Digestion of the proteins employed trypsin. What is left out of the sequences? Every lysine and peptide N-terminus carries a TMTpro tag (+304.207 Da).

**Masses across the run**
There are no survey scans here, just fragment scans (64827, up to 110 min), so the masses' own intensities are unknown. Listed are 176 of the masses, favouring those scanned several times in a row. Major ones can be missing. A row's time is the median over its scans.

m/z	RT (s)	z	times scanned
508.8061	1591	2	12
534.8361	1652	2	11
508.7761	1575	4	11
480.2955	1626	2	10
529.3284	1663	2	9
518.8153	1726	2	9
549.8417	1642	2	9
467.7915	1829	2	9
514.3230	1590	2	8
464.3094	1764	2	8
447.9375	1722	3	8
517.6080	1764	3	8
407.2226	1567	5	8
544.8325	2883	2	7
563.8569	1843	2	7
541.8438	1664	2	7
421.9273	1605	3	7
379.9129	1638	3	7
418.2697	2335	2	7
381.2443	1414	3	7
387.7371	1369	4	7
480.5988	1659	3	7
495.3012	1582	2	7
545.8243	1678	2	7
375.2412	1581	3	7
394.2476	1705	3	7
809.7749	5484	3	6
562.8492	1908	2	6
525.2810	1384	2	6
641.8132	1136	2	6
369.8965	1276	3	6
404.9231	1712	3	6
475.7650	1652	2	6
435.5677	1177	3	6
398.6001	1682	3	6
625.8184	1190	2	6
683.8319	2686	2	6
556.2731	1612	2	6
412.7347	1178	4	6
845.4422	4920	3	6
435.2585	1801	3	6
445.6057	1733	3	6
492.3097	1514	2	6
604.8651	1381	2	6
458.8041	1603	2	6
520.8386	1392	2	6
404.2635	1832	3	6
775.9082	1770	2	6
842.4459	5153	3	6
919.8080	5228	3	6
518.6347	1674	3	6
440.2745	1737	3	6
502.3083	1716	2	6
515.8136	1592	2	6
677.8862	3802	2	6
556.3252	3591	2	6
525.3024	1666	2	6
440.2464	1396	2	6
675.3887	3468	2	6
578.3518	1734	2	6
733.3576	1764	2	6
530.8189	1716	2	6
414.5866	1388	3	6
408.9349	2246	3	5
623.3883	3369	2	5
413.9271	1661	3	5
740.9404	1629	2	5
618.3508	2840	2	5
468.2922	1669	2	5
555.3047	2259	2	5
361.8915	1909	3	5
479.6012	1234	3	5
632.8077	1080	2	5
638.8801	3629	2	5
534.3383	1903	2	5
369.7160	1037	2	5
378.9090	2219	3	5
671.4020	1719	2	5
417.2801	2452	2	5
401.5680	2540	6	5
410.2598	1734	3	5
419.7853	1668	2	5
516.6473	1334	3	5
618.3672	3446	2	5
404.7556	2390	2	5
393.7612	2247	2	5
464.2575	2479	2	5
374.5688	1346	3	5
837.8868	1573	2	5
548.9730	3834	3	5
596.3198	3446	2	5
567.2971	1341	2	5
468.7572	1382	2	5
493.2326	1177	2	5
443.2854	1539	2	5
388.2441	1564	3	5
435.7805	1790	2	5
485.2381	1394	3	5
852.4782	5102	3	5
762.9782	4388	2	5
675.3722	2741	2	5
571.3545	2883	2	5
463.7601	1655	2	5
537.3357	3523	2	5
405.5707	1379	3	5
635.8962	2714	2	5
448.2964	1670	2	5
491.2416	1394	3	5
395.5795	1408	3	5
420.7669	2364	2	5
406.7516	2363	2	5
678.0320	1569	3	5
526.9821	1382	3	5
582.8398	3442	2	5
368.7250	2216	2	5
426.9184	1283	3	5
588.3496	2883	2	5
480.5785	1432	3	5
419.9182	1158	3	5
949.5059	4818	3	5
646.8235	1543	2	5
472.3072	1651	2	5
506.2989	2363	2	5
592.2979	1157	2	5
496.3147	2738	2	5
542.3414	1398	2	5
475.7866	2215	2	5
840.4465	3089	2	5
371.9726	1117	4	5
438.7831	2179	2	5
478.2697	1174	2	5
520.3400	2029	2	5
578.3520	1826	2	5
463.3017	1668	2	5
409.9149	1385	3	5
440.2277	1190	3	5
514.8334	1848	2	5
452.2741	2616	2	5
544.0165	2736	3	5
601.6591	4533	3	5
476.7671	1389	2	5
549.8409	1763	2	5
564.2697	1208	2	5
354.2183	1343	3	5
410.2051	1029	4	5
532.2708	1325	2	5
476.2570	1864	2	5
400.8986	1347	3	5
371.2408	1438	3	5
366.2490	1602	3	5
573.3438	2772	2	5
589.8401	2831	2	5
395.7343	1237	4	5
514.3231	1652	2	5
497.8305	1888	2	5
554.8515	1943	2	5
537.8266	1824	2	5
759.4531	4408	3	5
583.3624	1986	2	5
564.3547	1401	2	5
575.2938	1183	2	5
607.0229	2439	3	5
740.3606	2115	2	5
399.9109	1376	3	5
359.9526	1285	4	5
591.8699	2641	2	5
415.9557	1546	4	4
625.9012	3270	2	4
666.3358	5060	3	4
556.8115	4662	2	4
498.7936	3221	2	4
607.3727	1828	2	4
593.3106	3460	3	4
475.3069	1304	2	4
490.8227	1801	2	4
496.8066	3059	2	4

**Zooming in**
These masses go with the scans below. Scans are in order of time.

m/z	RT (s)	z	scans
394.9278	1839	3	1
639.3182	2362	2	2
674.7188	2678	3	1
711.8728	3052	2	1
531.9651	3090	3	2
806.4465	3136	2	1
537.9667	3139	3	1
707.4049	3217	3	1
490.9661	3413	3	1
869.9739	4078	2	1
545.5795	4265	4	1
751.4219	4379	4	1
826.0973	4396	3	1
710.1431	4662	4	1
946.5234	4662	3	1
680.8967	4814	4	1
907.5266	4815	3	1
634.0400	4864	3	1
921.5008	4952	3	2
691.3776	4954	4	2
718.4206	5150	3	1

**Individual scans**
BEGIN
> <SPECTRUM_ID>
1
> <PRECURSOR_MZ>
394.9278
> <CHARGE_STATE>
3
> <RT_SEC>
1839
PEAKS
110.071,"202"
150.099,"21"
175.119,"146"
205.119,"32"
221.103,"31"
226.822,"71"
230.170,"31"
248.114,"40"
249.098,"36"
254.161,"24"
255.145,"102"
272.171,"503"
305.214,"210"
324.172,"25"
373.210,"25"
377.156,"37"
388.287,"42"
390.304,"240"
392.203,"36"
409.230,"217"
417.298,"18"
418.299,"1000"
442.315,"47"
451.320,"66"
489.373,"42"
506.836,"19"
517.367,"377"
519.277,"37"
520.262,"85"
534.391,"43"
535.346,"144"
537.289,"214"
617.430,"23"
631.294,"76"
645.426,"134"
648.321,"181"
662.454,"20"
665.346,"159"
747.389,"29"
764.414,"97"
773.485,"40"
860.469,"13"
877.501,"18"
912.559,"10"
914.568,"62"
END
Shortlist: no peptide assigned
A peptide near this m/z would explain some peaks: LVQQHPR [z=3] - y1 175.119, y2 272.171, y3 409.230, b2 517.367, y4 537.289, b3 645.426, y5 665.346, y6 764.414, b4 773.485

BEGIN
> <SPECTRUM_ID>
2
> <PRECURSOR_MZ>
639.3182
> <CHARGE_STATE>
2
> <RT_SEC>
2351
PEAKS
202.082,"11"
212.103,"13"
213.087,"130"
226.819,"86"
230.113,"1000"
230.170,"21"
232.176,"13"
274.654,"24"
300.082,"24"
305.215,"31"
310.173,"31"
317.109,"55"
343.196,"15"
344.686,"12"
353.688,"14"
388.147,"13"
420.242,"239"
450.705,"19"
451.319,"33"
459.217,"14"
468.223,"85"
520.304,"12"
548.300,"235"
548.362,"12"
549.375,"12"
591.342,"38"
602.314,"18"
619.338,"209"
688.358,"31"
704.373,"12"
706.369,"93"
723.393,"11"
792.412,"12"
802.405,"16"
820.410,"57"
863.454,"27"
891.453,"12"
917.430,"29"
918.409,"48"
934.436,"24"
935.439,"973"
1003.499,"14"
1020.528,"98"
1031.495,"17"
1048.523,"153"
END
Shortlist: {"N[Deamidated]QASNDLPN": "95%"}
Assignments: [(202.082, "int SN"), (212.103, "y2-H2O"), (213.087, "y2-NH3"), (230.113, "y2"), (305.215, "whole tag"), (317.109, "int SND"), (343.196, "y3"), (388.147, "int ASND"), (420.242, "b1"), (520.304, "a2"), (548.300, "b2"), (591.342, "a3"), (602.314, "b3-NH3"), (619.338, "b3"), (688.358, "b4-H2O"), (706.369, "b4"), (802.405, "b5-H2O"), (820.410, "b5"), (917.430, "b6-H2O"), (918.409, "b6-NH3"), (935.439, "b6"), (1020.528, "a7"), (1031.495, "b7-NH3"), (1048.523, "b7")]

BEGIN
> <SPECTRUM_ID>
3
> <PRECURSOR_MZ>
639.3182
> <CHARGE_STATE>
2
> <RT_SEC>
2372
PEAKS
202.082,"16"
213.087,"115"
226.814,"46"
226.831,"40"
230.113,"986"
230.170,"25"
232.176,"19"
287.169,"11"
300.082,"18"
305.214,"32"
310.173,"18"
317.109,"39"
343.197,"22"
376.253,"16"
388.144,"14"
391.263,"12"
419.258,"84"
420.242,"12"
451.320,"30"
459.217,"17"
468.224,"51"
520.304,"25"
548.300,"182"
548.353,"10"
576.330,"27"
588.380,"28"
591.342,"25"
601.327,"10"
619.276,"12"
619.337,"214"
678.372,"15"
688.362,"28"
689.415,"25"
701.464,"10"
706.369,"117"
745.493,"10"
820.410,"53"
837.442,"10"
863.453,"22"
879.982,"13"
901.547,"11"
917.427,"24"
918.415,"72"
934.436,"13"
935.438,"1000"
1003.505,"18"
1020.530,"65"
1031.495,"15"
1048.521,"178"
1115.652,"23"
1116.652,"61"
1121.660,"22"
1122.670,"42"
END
Same precursor as scan 2 and at about the same time. A modification may sit on another residue here, which would move the fragments between the two sites. Shared peaks include that scan's b2, b3, b4, b5, b6, b7, y2 and y3.
Shortlist: {"NQ[Deamidated]ASNDLPN": "70%", "N[Deamidated]QASNDLPN": "25%"}
Assignments (first sequence): [(202.082, "int SN"), (213.087, "y2-NH3"), (230.113, "y2"), (305.214, "whole tag"), (317.109, "int SND"), (343.197, "y3"), (388.144, "int ASND"), (391.263, "a1"), (419.258, "b1"), (520.304, "a2"), (548.300, "b2"), (591.342, "a3"), (601.327, "b3-H2O"), (619.337, "b3"), (678.372, "a4"), (688.362, "b4-H2O"), (706.369, "b4"), (820.410, "b5"), (917.427, "b6-H2O"), (918.415, "b6-NH3"), (935.438, "b6"), (1020.530, "a7"), (1031.495, "b7-NH3"), (1048.521, "b7")]

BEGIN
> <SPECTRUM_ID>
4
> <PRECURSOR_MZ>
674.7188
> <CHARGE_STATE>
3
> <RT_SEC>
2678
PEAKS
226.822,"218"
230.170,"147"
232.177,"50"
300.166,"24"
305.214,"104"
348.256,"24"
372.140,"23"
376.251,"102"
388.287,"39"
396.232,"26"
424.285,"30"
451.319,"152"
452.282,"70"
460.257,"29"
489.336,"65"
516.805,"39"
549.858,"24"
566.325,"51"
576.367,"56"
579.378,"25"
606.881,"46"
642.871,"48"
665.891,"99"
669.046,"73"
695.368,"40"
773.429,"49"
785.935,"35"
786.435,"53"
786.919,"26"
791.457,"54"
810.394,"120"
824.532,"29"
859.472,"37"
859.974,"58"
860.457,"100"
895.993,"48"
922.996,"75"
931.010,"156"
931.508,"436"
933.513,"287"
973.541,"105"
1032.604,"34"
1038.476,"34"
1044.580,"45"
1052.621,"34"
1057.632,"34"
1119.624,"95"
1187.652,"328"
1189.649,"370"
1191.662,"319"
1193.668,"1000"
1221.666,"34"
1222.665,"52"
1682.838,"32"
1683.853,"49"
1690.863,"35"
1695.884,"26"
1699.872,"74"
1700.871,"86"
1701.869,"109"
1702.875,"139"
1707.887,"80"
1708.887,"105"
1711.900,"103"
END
Shortlist: {"FNEDNNTKK": "90%"}
Assignments: [(305.214, "whole tag"), (424.285, "a1"), (451.319, "y1"), (452.282, "b1"), (549.858, "y4(2+)"), (566.325, "b2"), (606.881, "y5(2+)"), (669.046, "precursor-NH3(3+)"), (695.368, "b3"), (785.935, "y8(2+)"), (786.435, "y8(2+) isotope"), (810.394, "b4"), (1038.476, "b6")]
Probable co-eluting peptide: ALSSQQLAAR [z=2] - b2 489.336, b3 576.367, y7 773.429, b5 791.457, y8 860.457, y9 973.541, b7 1032.604

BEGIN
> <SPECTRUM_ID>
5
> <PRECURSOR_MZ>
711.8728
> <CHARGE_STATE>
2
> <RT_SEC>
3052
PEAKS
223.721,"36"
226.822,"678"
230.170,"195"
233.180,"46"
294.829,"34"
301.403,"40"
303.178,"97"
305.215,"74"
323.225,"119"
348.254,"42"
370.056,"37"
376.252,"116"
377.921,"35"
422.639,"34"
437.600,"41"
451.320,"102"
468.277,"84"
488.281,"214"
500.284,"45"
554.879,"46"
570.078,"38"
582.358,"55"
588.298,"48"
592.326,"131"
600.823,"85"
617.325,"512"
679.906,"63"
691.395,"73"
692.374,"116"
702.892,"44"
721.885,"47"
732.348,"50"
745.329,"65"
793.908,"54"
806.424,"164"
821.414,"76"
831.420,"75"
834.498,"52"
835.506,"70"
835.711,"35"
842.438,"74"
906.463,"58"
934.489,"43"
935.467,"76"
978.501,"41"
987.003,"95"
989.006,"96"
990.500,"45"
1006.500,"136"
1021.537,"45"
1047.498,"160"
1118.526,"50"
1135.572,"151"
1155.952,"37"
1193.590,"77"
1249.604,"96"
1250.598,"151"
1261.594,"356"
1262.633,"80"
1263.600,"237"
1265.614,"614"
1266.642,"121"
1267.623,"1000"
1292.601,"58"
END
Shortlist: {"ASEVDEALQ[Deamidated]R": "85%"}
Assignments: [(305.215, "whole tag"), (348.254, "a1"), (376.252, "b1"), (488.281, "y4"), (592.326, "b3"), (617.325, "y5"), (691.395, "b4"), (732.348, "y6"), (806.424, "b5"), (831.420, "y7"), (935.467, "b6"), (978.501, "a7"), (1006.500, "b7"), (1047.498, "y9")]

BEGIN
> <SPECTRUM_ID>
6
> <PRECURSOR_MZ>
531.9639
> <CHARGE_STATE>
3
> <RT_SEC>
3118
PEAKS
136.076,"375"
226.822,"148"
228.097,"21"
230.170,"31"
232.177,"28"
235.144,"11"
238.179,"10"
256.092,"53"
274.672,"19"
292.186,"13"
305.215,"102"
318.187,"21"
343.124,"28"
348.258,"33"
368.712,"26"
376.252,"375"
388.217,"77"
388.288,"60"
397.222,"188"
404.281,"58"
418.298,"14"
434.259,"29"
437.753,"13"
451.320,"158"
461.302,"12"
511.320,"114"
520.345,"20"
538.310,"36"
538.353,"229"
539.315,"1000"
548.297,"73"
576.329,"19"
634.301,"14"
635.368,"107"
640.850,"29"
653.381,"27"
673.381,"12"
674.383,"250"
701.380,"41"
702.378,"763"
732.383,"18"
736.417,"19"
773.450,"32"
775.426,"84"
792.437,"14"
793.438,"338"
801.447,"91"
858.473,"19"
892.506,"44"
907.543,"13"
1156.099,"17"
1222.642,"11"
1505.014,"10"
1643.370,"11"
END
Shortlist: {"AYYVGT[Dehydrated]DSK": "45%", "AYYVGTD[Dehydrated]SK": "45%"}
Assignments (first sequence): [(136.076, "immonium Y"), (256.092, "int GT[Dehydrated]D"), (305.215, "whole tag"), (318.187, "y3-H2O(2+)"), (343.124, "int GT[Dehydrated]DS"), (348.258, "a1"), (368.712, "y4(2+)"), (376.252, "b1"), (388.217, "y5-H2O(2+)"), (397.222, "y5(2+)"), (437.753, "y6-H2O(2+)"), (451.320, "y1"), (511.320, "a2"), (520.345, "y2-H2O"), (538.353, "y2"), (539.315, "b2"), (635.368, "y3-H2O"), (653.381, "y3"), (674.383, "a3"), (702.378, "b3"), (736.417, "y4"), (773.450, "a4"), (775.426, "y5-H2O"), (793.438, "y5"), (801.447, "b4"), (858.473, "b5"), (892.506, "y6")]

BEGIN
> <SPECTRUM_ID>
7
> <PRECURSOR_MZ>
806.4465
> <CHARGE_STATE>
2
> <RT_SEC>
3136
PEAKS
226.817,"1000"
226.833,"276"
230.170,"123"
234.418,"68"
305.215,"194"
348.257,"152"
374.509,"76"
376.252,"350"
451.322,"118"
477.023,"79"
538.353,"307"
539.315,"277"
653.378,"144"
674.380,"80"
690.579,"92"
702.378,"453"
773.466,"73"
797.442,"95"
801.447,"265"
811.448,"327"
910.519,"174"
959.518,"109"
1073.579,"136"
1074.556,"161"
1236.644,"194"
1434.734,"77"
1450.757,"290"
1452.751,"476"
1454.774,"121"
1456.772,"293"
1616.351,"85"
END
Shortlist: {"AYYVGTDSK": "99%"}
Assignments: [(305.215, "whole tag"), (348.257, "a1"), (376.252, "b1"), (451.322, "y1"), (538.353, "y2"), (539.315, "b2"), (653.378, "y3"), (674.380, "a3"), (702.378, "b3"), (797.442, "precursor-H2O(2+)"), (801.447, "b4"), (811.448, "y5"), (910.519, "y6"), (959.518, "b6"), (1073.579, "y7"), (1236.644, "y8")]

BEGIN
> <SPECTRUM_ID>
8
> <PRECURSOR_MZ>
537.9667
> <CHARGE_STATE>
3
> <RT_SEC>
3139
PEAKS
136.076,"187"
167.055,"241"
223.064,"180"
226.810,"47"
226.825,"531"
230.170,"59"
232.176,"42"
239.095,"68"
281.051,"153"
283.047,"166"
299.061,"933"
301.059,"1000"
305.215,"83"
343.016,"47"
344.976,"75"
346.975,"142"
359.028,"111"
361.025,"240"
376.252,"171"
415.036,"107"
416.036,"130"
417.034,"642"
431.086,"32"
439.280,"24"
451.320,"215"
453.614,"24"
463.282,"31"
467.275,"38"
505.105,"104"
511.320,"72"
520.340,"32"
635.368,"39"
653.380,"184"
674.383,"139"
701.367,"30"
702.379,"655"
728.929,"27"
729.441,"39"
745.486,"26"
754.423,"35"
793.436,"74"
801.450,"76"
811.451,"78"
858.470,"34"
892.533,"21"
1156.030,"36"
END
The same neutral mass as scan 7, at another charge and at about the same time. Shared peaks include that scan's b1, b3, b4, y1, y3 and y5.
Shortlist: {"AYYVGTDSK": "99%"}
Assignments: [(136.076, "immonium Y"), (305.215, "whole tag"), (376.252, "b1"), (451.320, "y1"), (511.320, "a2"), (520.340, "y2-H2O"), (635.368, "y3-H2O"), (653.380, "y3"), (674.383, "a3"), (702.379, "b3"), (754.423, "y4"), (793.436, "y5-H2O"), (801.450, "b4"), (811.451, "y5"), (858.470, "b5")]

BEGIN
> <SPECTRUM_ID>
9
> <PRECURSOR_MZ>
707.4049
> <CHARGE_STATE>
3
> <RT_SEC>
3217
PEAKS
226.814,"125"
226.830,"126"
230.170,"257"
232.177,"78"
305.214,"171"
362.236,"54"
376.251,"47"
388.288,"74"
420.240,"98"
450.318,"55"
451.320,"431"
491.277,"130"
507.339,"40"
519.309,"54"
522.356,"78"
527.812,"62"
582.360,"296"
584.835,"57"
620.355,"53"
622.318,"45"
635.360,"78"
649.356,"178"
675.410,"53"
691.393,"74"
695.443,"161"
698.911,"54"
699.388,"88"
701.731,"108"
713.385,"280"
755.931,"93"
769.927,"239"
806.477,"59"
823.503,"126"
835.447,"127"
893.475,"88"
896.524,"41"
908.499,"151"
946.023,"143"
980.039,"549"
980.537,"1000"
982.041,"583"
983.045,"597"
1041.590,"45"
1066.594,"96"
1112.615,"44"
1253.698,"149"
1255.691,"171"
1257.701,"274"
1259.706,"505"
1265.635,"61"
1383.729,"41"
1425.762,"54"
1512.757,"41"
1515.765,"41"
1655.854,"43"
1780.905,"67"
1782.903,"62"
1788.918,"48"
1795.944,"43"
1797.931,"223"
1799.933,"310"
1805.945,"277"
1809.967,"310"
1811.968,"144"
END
Shortlist: {"GEMKNEQLMK": "99%"}
Assignments: [(305.214, "whole tag"), (362.236, "b1"), (451.320, "y1"), (491.277, "b2"), (527.812, "b4(2+)"), (582.360, "y2"), (584.835, "b5(2+)"), (622.318, "b3"), (649.356, "b6(2+)"), (695.443, "y3"), (701.731, "precursor-NH3(3+)"), (713.385, "b7(2+)"), (769.927, "b8(2+)"), (806.477, "y4-NH3"), (823.503, "y4"), (835.447, "b9(2+)"), (1066.594, "y6"), (1425.762, "b7")]

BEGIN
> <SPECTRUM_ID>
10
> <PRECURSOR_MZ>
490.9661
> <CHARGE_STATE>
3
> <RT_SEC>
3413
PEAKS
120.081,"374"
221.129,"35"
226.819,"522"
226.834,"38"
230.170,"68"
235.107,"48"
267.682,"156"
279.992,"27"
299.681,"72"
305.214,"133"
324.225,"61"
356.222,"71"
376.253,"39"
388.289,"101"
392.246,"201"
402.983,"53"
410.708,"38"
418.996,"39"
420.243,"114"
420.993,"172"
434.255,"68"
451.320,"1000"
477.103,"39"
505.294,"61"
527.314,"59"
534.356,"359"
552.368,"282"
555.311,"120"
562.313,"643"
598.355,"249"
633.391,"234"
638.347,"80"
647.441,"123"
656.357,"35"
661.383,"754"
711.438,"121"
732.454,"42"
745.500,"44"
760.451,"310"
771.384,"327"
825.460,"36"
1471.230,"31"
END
Shortlist: {"EAGVVLM[Oxidation]K": "99%"}
Assignments: [(267.682, "y2-CH4SO(2+)"), (299.681, "y2(2+)"), (305.214, "whole tag"), (324.225, "y3-CH4SO(2+)"), (356.222, "y3(2+)"), (434.255, "b1"), (451.320, "y1"), (505.294, "b2"), (534.356, "y2-CH4SO"), (562.313, "b3"), (598.355, "y2"), (633.391, "a4"), (647.441, "y3-CH4SO"), (661.383, "b4"), (711.438, "y3"), (732.454, "a5"), (760.451, "b5")]

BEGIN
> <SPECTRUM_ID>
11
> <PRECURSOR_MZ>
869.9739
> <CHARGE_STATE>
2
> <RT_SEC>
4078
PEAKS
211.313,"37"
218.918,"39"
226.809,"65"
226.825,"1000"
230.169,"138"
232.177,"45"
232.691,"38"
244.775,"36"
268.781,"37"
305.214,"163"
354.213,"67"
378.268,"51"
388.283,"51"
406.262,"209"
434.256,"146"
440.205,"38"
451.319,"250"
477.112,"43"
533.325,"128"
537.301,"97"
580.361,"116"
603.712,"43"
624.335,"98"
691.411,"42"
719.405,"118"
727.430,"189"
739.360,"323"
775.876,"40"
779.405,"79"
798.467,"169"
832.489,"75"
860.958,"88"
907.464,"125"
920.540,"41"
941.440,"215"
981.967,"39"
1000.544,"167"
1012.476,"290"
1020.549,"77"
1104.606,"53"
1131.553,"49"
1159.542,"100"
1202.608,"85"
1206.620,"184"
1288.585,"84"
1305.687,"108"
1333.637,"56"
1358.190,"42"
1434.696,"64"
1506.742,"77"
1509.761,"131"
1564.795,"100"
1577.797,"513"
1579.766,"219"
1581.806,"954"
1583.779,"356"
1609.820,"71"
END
Shortlist: {"EVWIQGSYTPVR": "99%"}
Assignments: [(305.214, "whole tag"), (354.213, "y3-NH3"), (406.262, "a1"), (434.256, "b1"), (533.325, "b2"), (691.411, "a3"), (719.405, "b3"), (779.405, "y7"), (832.489, "b4"), (907.464, "y8"), (1000.544, "b6-NH3"), (1020.549, "y9"), (1104.606, "b7"), (1206.620, "y10"), (1305.687, "y11")]

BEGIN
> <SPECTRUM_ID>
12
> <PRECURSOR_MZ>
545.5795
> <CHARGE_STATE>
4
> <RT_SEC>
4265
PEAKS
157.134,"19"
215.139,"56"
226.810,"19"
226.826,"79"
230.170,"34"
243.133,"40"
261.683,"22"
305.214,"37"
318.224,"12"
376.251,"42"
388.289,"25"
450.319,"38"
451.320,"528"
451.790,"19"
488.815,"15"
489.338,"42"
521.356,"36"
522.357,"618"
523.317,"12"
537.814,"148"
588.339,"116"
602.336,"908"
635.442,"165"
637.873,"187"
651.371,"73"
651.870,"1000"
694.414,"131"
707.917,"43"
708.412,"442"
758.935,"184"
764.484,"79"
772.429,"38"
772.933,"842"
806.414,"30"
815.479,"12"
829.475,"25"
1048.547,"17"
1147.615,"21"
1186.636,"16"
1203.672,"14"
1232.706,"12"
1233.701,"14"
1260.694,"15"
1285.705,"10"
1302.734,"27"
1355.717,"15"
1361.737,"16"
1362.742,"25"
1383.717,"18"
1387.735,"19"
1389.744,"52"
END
Shortlist: {"AIISGRGDEVIELAK": "99%"}
Assignments: [(215.139, "int IE-CO"), (243.133, "int IE"), (261.683, "y2(2+)"), (305.214, "whole tag"), (318.224, "y3(2+)"), (376.251, "b1"), (451.320, "y1"), (451.790, "b6(2+)"), (489.338, "b2"), (522.357, "y2"), (537.814, "b8(2+)"), (602.336, "b9(2+)"), (635.442, "y3"), (651.870, "b10(2+)"), (708.412, "b11(2+)"), (764.484, "y4"), (772.933, "b12(2+)"), (829.475, "b13(2+)"), (1186.636, "b9-NH3"), (1203.672, "b9"), (1260.694, "y9-NH3"), (1285.705, "b10-NH3"), (1302.734, "b10")]

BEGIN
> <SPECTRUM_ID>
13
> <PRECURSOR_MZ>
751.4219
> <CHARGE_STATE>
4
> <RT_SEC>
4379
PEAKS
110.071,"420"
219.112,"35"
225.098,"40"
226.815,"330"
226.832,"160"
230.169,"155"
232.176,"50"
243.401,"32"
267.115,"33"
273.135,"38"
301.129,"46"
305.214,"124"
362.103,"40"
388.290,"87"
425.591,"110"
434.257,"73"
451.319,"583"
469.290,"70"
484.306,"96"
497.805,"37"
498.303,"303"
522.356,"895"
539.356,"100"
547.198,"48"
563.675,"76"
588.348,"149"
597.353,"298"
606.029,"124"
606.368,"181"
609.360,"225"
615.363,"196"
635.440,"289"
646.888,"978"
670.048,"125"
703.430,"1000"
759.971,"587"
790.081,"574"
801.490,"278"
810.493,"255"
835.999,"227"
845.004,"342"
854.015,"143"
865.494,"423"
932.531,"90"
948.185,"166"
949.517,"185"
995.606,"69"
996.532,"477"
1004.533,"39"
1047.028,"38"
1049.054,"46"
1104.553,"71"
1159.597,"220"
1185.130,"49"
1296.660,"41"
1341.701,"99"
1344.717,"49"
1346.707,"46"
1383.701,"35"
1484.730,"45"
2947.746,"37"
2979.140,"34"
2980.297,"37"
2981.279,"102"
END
Shortlist: {"EKEPTVILTSHYMDDIAK": "99%"}
Assignments: [(110.071, "immonium H"), (225.098, "int SH"), (273.135, "int HY-CO"), (301.129, "int HY"), (305.214, "whole tag"), (362.103, "int MDD"), (434.257, "b1"), (451.319, "y1"), (498.303, "b3(2+)"), (522.356, "y2"), (547.198, "int HYMD"), (588.348, "b5-H2O(2+)"), (597.353, "b5(2+)"), (615.363, "b11(3+)"), (635.440, "y3"), (646.888, "b6(2+)"), (703.430, "b7(2+)"), (759.971, "b8(2+)"), (790.081, "b15(3+)"), (801.490, "b9-H2O(2+)"), (810.493, "b9(2+)"), (845.004, "b10-H2O(2+)"), (854.015, "b10(2+)"), (865.494, "y5"), (995.606, "b3"), (996.532, "y6"), (1004.533, "y15(2+)"), (1159.597, "y7"), (1296.660, "y8"), (1484.730, "y10")]

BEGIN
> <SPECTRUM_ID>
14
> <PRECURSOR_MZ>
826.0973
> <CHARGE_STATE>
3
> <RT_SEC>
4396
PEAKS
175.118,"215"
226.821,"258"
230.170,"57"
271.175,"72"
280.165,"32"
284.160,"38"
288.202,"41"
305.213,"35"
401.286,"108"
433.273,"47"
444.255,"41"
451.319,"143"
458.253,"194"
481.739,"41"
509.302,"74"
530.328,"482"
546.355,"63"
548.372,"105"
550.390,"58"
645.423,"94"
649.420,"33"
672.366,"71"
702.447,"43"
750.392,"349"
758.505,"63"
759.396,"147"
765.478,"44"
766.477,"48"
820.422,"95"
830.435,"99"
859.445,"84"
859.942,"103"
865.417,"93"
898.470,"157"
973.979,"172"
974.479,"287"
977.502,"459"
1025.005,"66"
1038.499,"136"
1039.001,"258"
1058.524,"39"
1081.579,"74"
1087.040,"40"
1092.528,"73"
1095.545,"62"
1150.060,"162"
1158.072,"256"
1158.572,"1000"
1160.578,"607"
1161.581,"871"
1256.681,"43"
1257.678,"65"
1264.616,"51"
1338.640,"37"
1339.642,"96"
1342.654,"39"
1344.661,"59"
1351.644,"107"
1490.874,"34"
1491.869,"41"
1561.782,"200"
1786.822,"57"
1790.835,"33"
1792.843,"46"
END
Shortlist: {"GFYSRPISATDFAGGDEIIR": "99%"}
Assignments: [(175.118, "y1"), (271.175, "y2-NH3"), (288.202, "y2"), (305.213, "whole tag"), (401.286, "y3"), (458.253, "b5(2+)"), (509.302, "b2"), (530.328, "y4"), (672.366, "b3"), (750.392, "b11(2+)"), (759.396, "b4"), (820.422, "precursor-NH3(3+)"), (830.435, "y8"), (859.445, "b13(2+)"), (859.942, "b13(2+) isotope"), (898.470, "b5-NH3"), (973.979, "b16(2+)"), (974.479, "b16(2+) isotope"), (977.502, "y9"), (1038.499, "b17(2+)"), (1039.001, "b17(2+) isotope"), (1092.528, "y10"), (1264.616, "y12"), (1351.644, "y13"), (1561.782, "y15")]

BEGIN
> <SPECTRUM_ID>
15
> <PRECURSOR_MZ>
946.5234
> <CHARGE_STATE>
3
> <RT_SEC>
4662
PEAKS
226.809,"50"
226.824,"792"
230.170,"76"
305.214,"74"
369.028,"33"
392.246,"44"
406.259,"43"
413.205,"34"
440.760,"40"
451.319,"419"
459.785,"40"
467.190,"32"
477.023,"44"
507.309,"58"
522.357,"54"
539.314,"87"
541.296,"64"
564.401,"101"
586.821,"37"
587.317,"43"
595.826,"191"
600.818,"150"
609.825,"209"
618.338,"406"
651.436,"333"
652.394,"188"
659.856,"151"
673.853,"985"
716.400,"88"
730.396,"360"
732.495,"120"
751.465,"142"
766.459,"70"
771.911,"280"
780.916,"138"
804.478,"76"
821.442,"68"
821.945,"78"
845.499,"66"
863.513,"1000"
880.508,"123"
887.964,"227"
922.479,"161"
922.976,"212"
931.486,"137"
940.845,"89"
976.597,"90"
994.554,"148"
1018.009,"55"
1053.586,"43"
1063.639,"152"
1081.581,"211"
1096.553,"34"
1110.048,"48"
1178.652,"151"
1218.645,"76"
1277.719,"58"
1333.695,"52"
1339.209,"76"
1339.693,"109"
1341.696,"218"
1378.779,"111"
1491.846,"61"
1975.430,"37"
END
Shortlist: {"SFIVENSHQITVDSLPDSIK": "99%"}
Assignments: [(305.214, "whole tag"), (392.246, "b1"), (413.205, "int DSLP"), (451.319, "y1"), (539.314, "b2"), (564.401, "y2"), (600.818, "b8-H2O(2+)"), (609.825, "b8(2+)"), (651.436, "y3"), (652.394, "b3"), (673.853, "b9(2+)"), (730.396, "b10(2+)"), (751.465, "b4"), (766.459, "y4"), (771.911, "b11-H2O(2+)"), (780.916, "b11(2+)"), (821.442, "b12-H2O(2+)"), (821.945, "b12-NH3(2+)"), (845.499, "y5-H2O"), (863.513, "y5"), (880.508, "b5"), (887.964, "b13(2+)"), (922.479, "b14-H2O(2+)"), (922.976, "b14-NH3(2+)"), (931.486, "b14(2+)"), (940.845, "precursor-NH3(3+)"), (976.597, "y6"), (994.554, "b6"), (1053.586, "a7"), (1063.639, "y7"), (1081.581, "b7"), (1178.652, "y8"), (1218.645, "b8"), (1277.719, "y9"), (1378.779, "y10"), (1491.846, "y11")]

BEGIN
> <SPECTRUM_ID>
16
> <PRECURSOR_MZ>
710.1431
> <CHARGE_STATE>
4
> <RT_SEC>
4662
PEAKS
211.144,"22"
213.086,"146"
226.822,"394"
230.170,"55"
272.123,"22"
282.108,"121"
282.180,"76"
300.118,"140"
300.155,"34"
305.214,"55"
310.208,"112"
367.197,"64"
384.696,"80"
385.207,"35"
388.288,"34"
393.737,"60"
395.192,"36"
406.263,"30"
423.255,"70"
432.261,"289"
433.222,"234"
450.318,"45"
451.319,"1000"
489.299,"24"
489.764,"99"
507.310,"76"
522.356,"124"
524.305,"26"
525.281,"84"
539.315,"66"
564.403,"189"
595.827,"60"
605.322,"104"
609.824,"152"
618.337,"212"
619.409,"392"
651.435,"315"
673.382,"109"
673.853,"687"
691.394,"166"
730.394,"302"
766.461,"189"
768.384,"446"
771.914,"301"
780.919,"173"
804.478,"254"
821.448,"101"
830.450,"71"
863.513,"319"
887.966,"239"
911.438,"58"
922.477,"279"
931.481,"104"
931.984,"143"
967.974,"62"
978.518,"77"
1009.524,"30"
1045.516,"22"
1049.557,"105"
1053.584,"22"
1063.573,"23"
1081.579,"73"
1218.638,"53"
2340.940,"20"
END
Same neutral mass as scan 15, in a different charge state and at about the same time. The peaks in common include that scan's b11(2+), b13(2+), b14(2+), y1, y2, y3, y4 and y5.
Shortlist: {"SFIVENSHQITVDSLPDSIK": "99%"}
Assignments: [(211.144, "int LP"), (213.086, "int PD"), (282.108, "int PDS-H2O"), (300.118, "int PDS"), (305.214, "whole tag"), (423.255, "y5-H2O(2+)"), (432.261, "y5(2+)"), (451.319, "y1"), (539.315, "b2"), (564.403, "y2"), (609.824, "b8(2+)"), (651.435, "y3"), (673.853, "b9(2+)"), (730.394, "b10(2+)"), (766.461, "y4"), (771.914, "b11-H2O(2+)"), (780.919, "b11(2+)"), (821.448, "b12-H2O(2+)"), (830.450, "b12(2+)"), (863.513, "y5"), (887.966, "b13(2+)"), (922.477, "b14-H2O(2+)"), (931.481, "b14(2+)"), (931.984, "b14(2+) isotope"), (1053.584, "a7"), (1063.573, "b7-H2O"), (1081.579, "b7"), (1218.638, "b8")]

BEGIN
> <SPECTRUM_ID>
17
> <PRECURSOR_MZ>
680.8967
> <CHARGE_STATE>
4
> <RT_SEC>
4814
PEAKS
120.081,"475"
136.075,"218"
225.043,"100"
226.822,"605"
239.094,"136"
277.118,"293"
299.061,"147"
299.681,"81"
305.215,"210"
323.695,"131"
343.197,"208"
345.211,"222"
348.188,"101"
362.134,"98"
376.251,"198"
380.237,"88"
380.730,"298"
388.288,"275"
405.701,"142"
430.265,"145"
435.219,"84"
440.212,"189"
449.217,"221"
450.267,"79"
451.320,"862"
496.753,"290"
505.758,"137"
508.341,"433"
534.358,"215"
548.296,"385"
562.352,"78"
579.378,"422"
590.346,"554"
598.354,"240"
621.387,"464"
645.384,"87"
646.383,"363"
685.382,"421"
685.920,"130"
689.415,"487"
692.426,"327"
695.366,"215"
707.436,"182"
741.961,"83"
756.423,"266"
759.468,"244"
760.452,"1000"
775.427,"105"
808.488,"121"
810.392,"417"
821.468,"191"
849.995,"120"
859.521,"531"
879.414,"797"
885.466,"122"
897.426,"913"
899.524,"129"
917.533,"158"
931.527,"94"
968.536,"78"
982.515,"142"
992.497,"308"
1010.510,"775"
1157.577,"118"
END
Shortlist: {"AVDVAVYDTIKETQAGK": "99%"}
Assignments: [(136.075, "immonium Y"), (305.215, "whole tag"), (376.251, "b1"), (451.320, "y1"), (508.341, "y2"), (562.352, "a3"), (579.378, "y3"), (590.346, "b3"), (689.415, "b4"), (707.436, "y4"), (741.961, "y8(2+)"), (760.452, "b5"), (808.488, "y5"), (849.995, "y10(2+)"), (859.521, "b6"), (931.527, "y11(2+)")]
Probable co-eluting peptide: AGDFDSLFEASM[Oxidation]K [z=3] - b3 548.296, y2 598.354, y3 685.382, b4 695.366, y4 756.423, b5 810.392, y5 885.466, b6 897.426, b7 1010.510, b8 1157.577

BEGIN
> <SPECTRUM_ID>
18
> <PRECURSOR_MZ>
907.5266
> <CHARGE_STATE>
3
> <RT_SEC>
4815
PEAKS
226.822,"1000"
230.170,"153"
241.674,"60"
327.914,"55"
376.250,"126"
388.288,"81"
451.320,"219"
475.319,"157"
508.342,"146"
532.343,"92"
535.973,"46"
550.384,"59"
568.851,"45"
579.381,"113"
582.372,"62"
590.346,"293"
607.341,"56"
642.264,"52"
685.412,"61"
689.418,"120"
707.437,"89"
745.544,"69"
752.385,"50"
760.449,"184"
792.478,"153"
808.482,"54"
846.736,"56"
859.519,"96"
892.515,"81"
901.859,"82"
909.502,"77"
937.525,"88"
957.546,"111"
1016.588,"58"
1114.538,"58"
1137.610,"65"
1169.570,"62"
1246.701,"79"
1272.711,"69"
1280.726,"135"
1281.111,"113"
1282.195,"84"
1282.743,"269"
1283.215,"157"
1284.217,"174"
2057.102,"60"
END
Same neutral mass as scan 17, at another charge and at about the same time. Shared peaks include that scan's b4, b5, b6, y1, y2, y3, y4 and y5.
Shortlist: {"AVDVAVYDTIKETQAGK": "99%"}
Assignments: [(376.250, "b1"), (451.320, "y1"), (475.319, "b2"), (508.342, "y2"), (579.381, "y3"), (590.346, "b3"), (685.412, "y7(2+)"), (689.418, "b4"), (707.437, "y4"), (760.449, "b5"), (792.478, "y9(2+)"), (808.482, "y5"), (859.519, "b6"), (892.515, "b11(2+)"), (901.859, "precursor-NH3(3+)"), (937.525, "y6"), (1016.588, "y13(2+)"), (1137.610, "b8")]

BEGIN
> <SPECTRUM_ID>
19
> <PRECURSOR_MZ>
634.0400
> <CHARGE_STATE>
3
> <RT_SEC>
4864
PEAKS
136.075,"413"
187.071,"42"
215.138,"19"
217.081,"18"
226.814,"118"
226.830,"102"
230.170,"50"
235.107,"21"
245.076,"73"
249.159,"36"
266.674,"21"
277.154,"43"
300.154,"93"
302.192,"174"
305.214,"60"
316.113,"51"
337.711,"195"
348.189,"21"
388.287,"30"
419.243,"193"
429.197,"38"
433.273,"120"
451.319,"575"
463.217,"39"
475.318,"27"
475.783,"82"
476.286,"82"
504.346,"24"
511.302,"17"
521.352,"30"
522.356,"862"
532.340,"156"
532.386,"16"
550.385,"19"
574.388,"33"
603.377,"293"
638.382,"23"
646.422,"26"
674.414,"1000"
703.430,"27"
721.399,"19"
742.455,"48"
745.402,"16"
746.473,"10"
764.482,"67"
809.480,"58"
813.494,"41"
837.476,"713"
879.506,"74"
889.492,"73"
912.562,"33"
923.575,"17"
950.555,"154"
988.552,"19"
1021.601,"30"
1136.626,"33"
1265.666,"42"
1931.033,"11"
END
Shortlist: {"QVAAYLADEIAK": "99%"}
Assignments: [(136.075, "immonium Y"), (187.071, "int AD"), (217.081, "int DE-CO"), (235.107, "int AY"), (245.076, "int DE"), (249.159, "int YL-CO"), (277.154, "int YL"), (300.154, "int LAD"), (305.214, "whole tag"), (316.113, "int ADE"), (348.189, "int AYL"), (429.197, "int LADE"), (433.273, "b1"), (451.319, "y1"), (463.217, "int YLAD"), (504.346, "a2"), (522.356, "y2"), (532.340, "b2"), (603.377, "b3"), (646.422, "a4"), (674.414, "b4"), (746.473, "y4-H2O"), (764.482, "y4"), (809.480, "a5"), (837.476, "b5"), (879.506, "y5"), (950.555, "b6"), (1021.601, "b7"), (1136.626, "b8"), (1265.666, "b9")]

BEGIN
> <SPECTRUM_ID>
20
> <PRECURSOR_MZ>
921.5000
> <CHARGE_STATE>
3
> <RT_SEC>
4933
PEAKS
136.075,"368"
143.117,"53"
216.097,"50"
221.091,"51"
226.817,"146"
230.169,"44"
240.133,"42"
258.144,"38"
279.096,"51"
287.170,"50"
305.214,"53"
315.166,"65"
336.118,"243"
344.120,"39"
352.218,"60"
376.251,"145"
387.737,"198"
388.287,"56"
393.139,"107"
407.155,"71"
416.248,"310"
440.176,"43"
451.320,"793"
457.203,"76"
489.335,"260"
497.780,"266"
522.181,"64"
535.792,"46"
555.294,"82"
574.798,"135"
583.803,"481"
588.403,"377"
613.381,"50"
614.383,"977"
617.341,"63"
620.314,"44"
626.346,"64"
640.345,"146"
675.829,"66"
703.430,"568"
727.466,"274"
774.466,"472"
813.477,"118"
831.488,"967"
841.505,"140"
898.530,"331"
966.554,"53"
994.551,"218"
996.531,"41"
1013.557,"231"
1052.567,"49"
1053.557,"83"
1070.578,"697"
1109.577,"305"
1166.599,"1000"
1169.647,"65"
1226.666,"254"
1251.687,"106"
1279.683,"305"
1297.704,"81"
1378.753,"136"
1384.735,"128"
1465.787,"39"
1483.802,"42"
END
Shortlist: {"ALVDAGYDGIVSAGVGN[Deamidated]GNLYK": "98%"}
Assignments: [(136.075, "immonium Y"), (216.097, "int SAG"), (221.091, "int GY"), (240.133, "int VSA-H2O"), (258.144, "int VSA"), (279.096, "int YD"), (305.214, "whole tag"), (315.166, "int VSAG"), (336.118, "int GYD"), (344.120, "int GN[Deamidated]GN"), (376.251, "b1"), (393.139, "int GYDG"), (407.155, "int DAGY"), (451.320, "y1"), (489.335, "b2"), (535.792, "y7(2+)"), (588.403, "b3"), (614.383, "y2"), (703.430, "b4"), (727.466, "y3"), (774.466, "b5"), (813.477, "b6-H2O"), (831.488, "b6"), (841.505, "y4"), (898.530, "y5"), (966.554, "a7"), (994.551, "b7"), (996.531, "y6-NH3"), (1013.557, "y6"), (1053.557, "y7-NH3"), (1070.578, "y7"), (1109.577, "b8"), (1166.599, "b9"), (1169.647, "y8"), (1226.666, "y9"), (1251.687, "a10"), (1279.683, "b10"), (1297.704, "y10"), (1378.753, "b11"), (1384.735, "y11"), (1465.787, "b12"), (1483.802, "y12")]

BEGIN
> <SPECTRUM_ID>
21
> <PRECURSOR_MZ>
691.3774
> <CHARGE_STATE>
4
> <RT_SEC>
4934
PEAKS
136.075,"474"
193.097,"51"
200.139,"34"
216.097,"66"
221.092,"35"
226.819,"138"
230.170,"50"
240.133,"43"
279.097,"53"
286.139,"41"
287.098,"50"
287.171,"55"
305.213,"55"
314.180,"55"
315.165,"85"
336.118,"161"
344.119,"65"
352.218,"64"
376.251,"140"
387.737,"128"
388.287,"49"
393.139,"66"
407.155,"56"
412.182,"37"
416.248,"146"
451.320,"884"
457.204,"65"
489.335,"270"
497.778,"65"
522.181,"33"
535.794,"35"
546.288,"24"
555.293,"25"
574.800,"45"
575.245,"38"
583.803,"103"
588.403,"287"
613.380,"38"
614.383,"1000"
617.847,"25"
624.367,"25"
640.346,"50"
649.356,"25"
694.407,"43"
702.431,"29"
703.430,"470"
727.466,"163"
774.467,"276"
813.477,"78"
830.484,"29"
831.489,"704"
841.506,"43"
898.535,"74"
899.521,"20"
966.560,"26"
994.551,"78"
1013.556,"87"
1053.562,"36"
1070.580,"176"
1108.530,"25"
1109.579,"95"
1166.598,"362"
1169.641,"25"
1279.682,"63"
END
Same neutral mass as scan 20, at another charge and at about the same time. Recurring here: scan 20's y2, y3, y4, y5, y6, y7, y7(2+) and y8.
Shortlist: {"ALVDAGYDGIVSAGVGN[Deamidated]GNLYK": "95%"}
Assignments: [(136.075, "immonium Y"), (193.097, "int GY-CO"), (216.097, "int SAG"), (221.092, "int GY"), (279.097, "int YD"), (286.139, "int VDA"), (287.098, "int N[Deamidated]GN"), (305.213, "whole tag"), (315.165, "int VSAG"), (336.118, "int GYD"), (344.119, "int GN[Deamidated]GN"), (376.251, "b1"), (393.139, "int GYDG"), (407.155, "int DAGY"), (451.320, "y1"), (489.335, "b2"), (535.794, "y7(2+)"), (588.403, "b3"), (614.383, "y2"), (649.356, "y10(2+)"), (703.430, "b4"), (727.466, "y3"), (774.467, "b5"), (813.477, "b6-H2O"), (831.489, "b6"), (841.506, "y4"), (898.535, "y5"), (966.560, "a7"), (994.551, "b7"), (1013.556, "y6"), (1053.562, "y7-NH3"), (1070.580, "y7"), (1109.579, "b8"), (1166.598, "b9"), (1169.641, "y8"), (1279.682, "b10")]

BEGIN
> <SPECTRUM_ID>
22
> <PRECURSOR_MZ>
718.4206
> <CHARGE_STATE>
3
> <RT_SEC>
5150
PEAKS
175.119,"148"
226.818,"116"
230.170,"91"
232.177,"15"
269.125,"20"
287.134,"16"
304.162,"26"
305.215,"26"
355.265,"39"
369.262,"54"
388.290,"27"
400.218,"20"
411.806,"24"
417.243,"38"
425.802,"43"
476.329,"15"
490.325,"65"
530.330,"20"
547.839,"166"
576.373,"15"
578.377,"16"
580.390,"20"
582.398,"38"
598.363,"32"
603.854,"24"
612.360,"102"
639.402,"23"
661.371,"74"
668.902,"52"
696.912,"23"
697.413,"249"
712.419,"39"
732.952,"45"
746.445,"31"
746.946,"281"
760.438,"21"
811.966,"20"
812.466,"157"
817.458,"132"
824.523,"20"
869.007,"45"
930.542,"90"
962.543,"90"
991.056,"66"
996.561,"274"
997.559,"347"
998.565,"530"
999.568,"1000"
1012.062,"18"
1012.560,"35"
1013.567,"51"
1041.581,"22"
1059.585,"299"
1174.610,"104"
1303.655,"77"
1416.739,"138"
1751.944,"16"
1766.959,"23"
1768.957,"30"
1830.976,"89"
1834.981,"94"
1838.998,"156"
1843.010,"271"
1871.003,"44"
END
Shortlist: {"KLEDELGVMLLER": "99%"}
Assignments: [(175.119, "y1"), (287.134, "y2-NH3"), (304.162, "y2"), (305.215, "whole tag"), (369.262, "b1(2+)"), (400.218, "y3-NH3"), (417.243, "y3"), (425.802, "b2(2+)"), (490.325, "b3(2+)"), (530.330, "y4"), (547.839, "b4(2+)"), (612.360, "b5(2+)"), (661.371, "y5"), (668.902, "b6(2+)"), (697.413, "b7(2+)"), (712.419, "precursor-H2O(3+)"), (746.946, "b8(2+)"), (760.438, "y6"), (812.466, "b9(2+)"), (817.458, "y7"), (869.007, "b10(2+)"), (930.542, "y8"), (1041.581, "y9-H2O"), (1059.585, "y9"), (1174.610, "y10"), (1303.655, "y11"), (1416.739, "y12")]

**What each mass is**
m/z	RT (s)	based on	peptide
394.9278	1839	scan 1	unassigned
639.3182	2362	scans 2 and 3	N[Deamidated]QASNDLPN
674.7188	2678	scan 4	FNEDNNTKK
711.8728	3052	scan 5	ASEVDEALQ[Deamidated]R
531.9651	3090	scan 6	AYYVGT[Dehydrated]DSK (site uncertain)
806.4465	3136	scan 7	AYYVGTDSK
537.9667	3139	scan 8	AYYVGTDSK
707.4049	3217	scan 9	GEMKNEQLMK
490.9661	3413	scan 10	EAGVVLM[Oxidation]K
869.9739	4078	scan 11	EVWIQGSYTPVR
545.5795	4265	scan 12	AIISGRGDEVIELAK
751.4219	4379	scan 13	EKEPTVILTSHYMDDIAK
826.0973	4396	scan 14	GFYSRPISATDFAGGDEIIR
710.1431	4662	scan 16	SFIVENSHQITVDSLPDSIK
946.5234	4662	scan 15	SFIVENSHQITVDSLPDSIK
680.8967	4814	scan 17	AVDVAVYDTIKETQAGK
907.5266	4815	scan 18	AVDVAVYDTIKETQAGK
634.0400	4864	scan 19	QVAAYLADEIAK
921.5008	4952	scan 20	ALVDAGYDGIVSAGVGN[Deamidated]GNLYK
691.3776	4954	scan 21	ALVDAGYDGIVSAGVGN[Deamidated]GNLYK
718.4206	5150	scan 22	KLEDELGVMLLER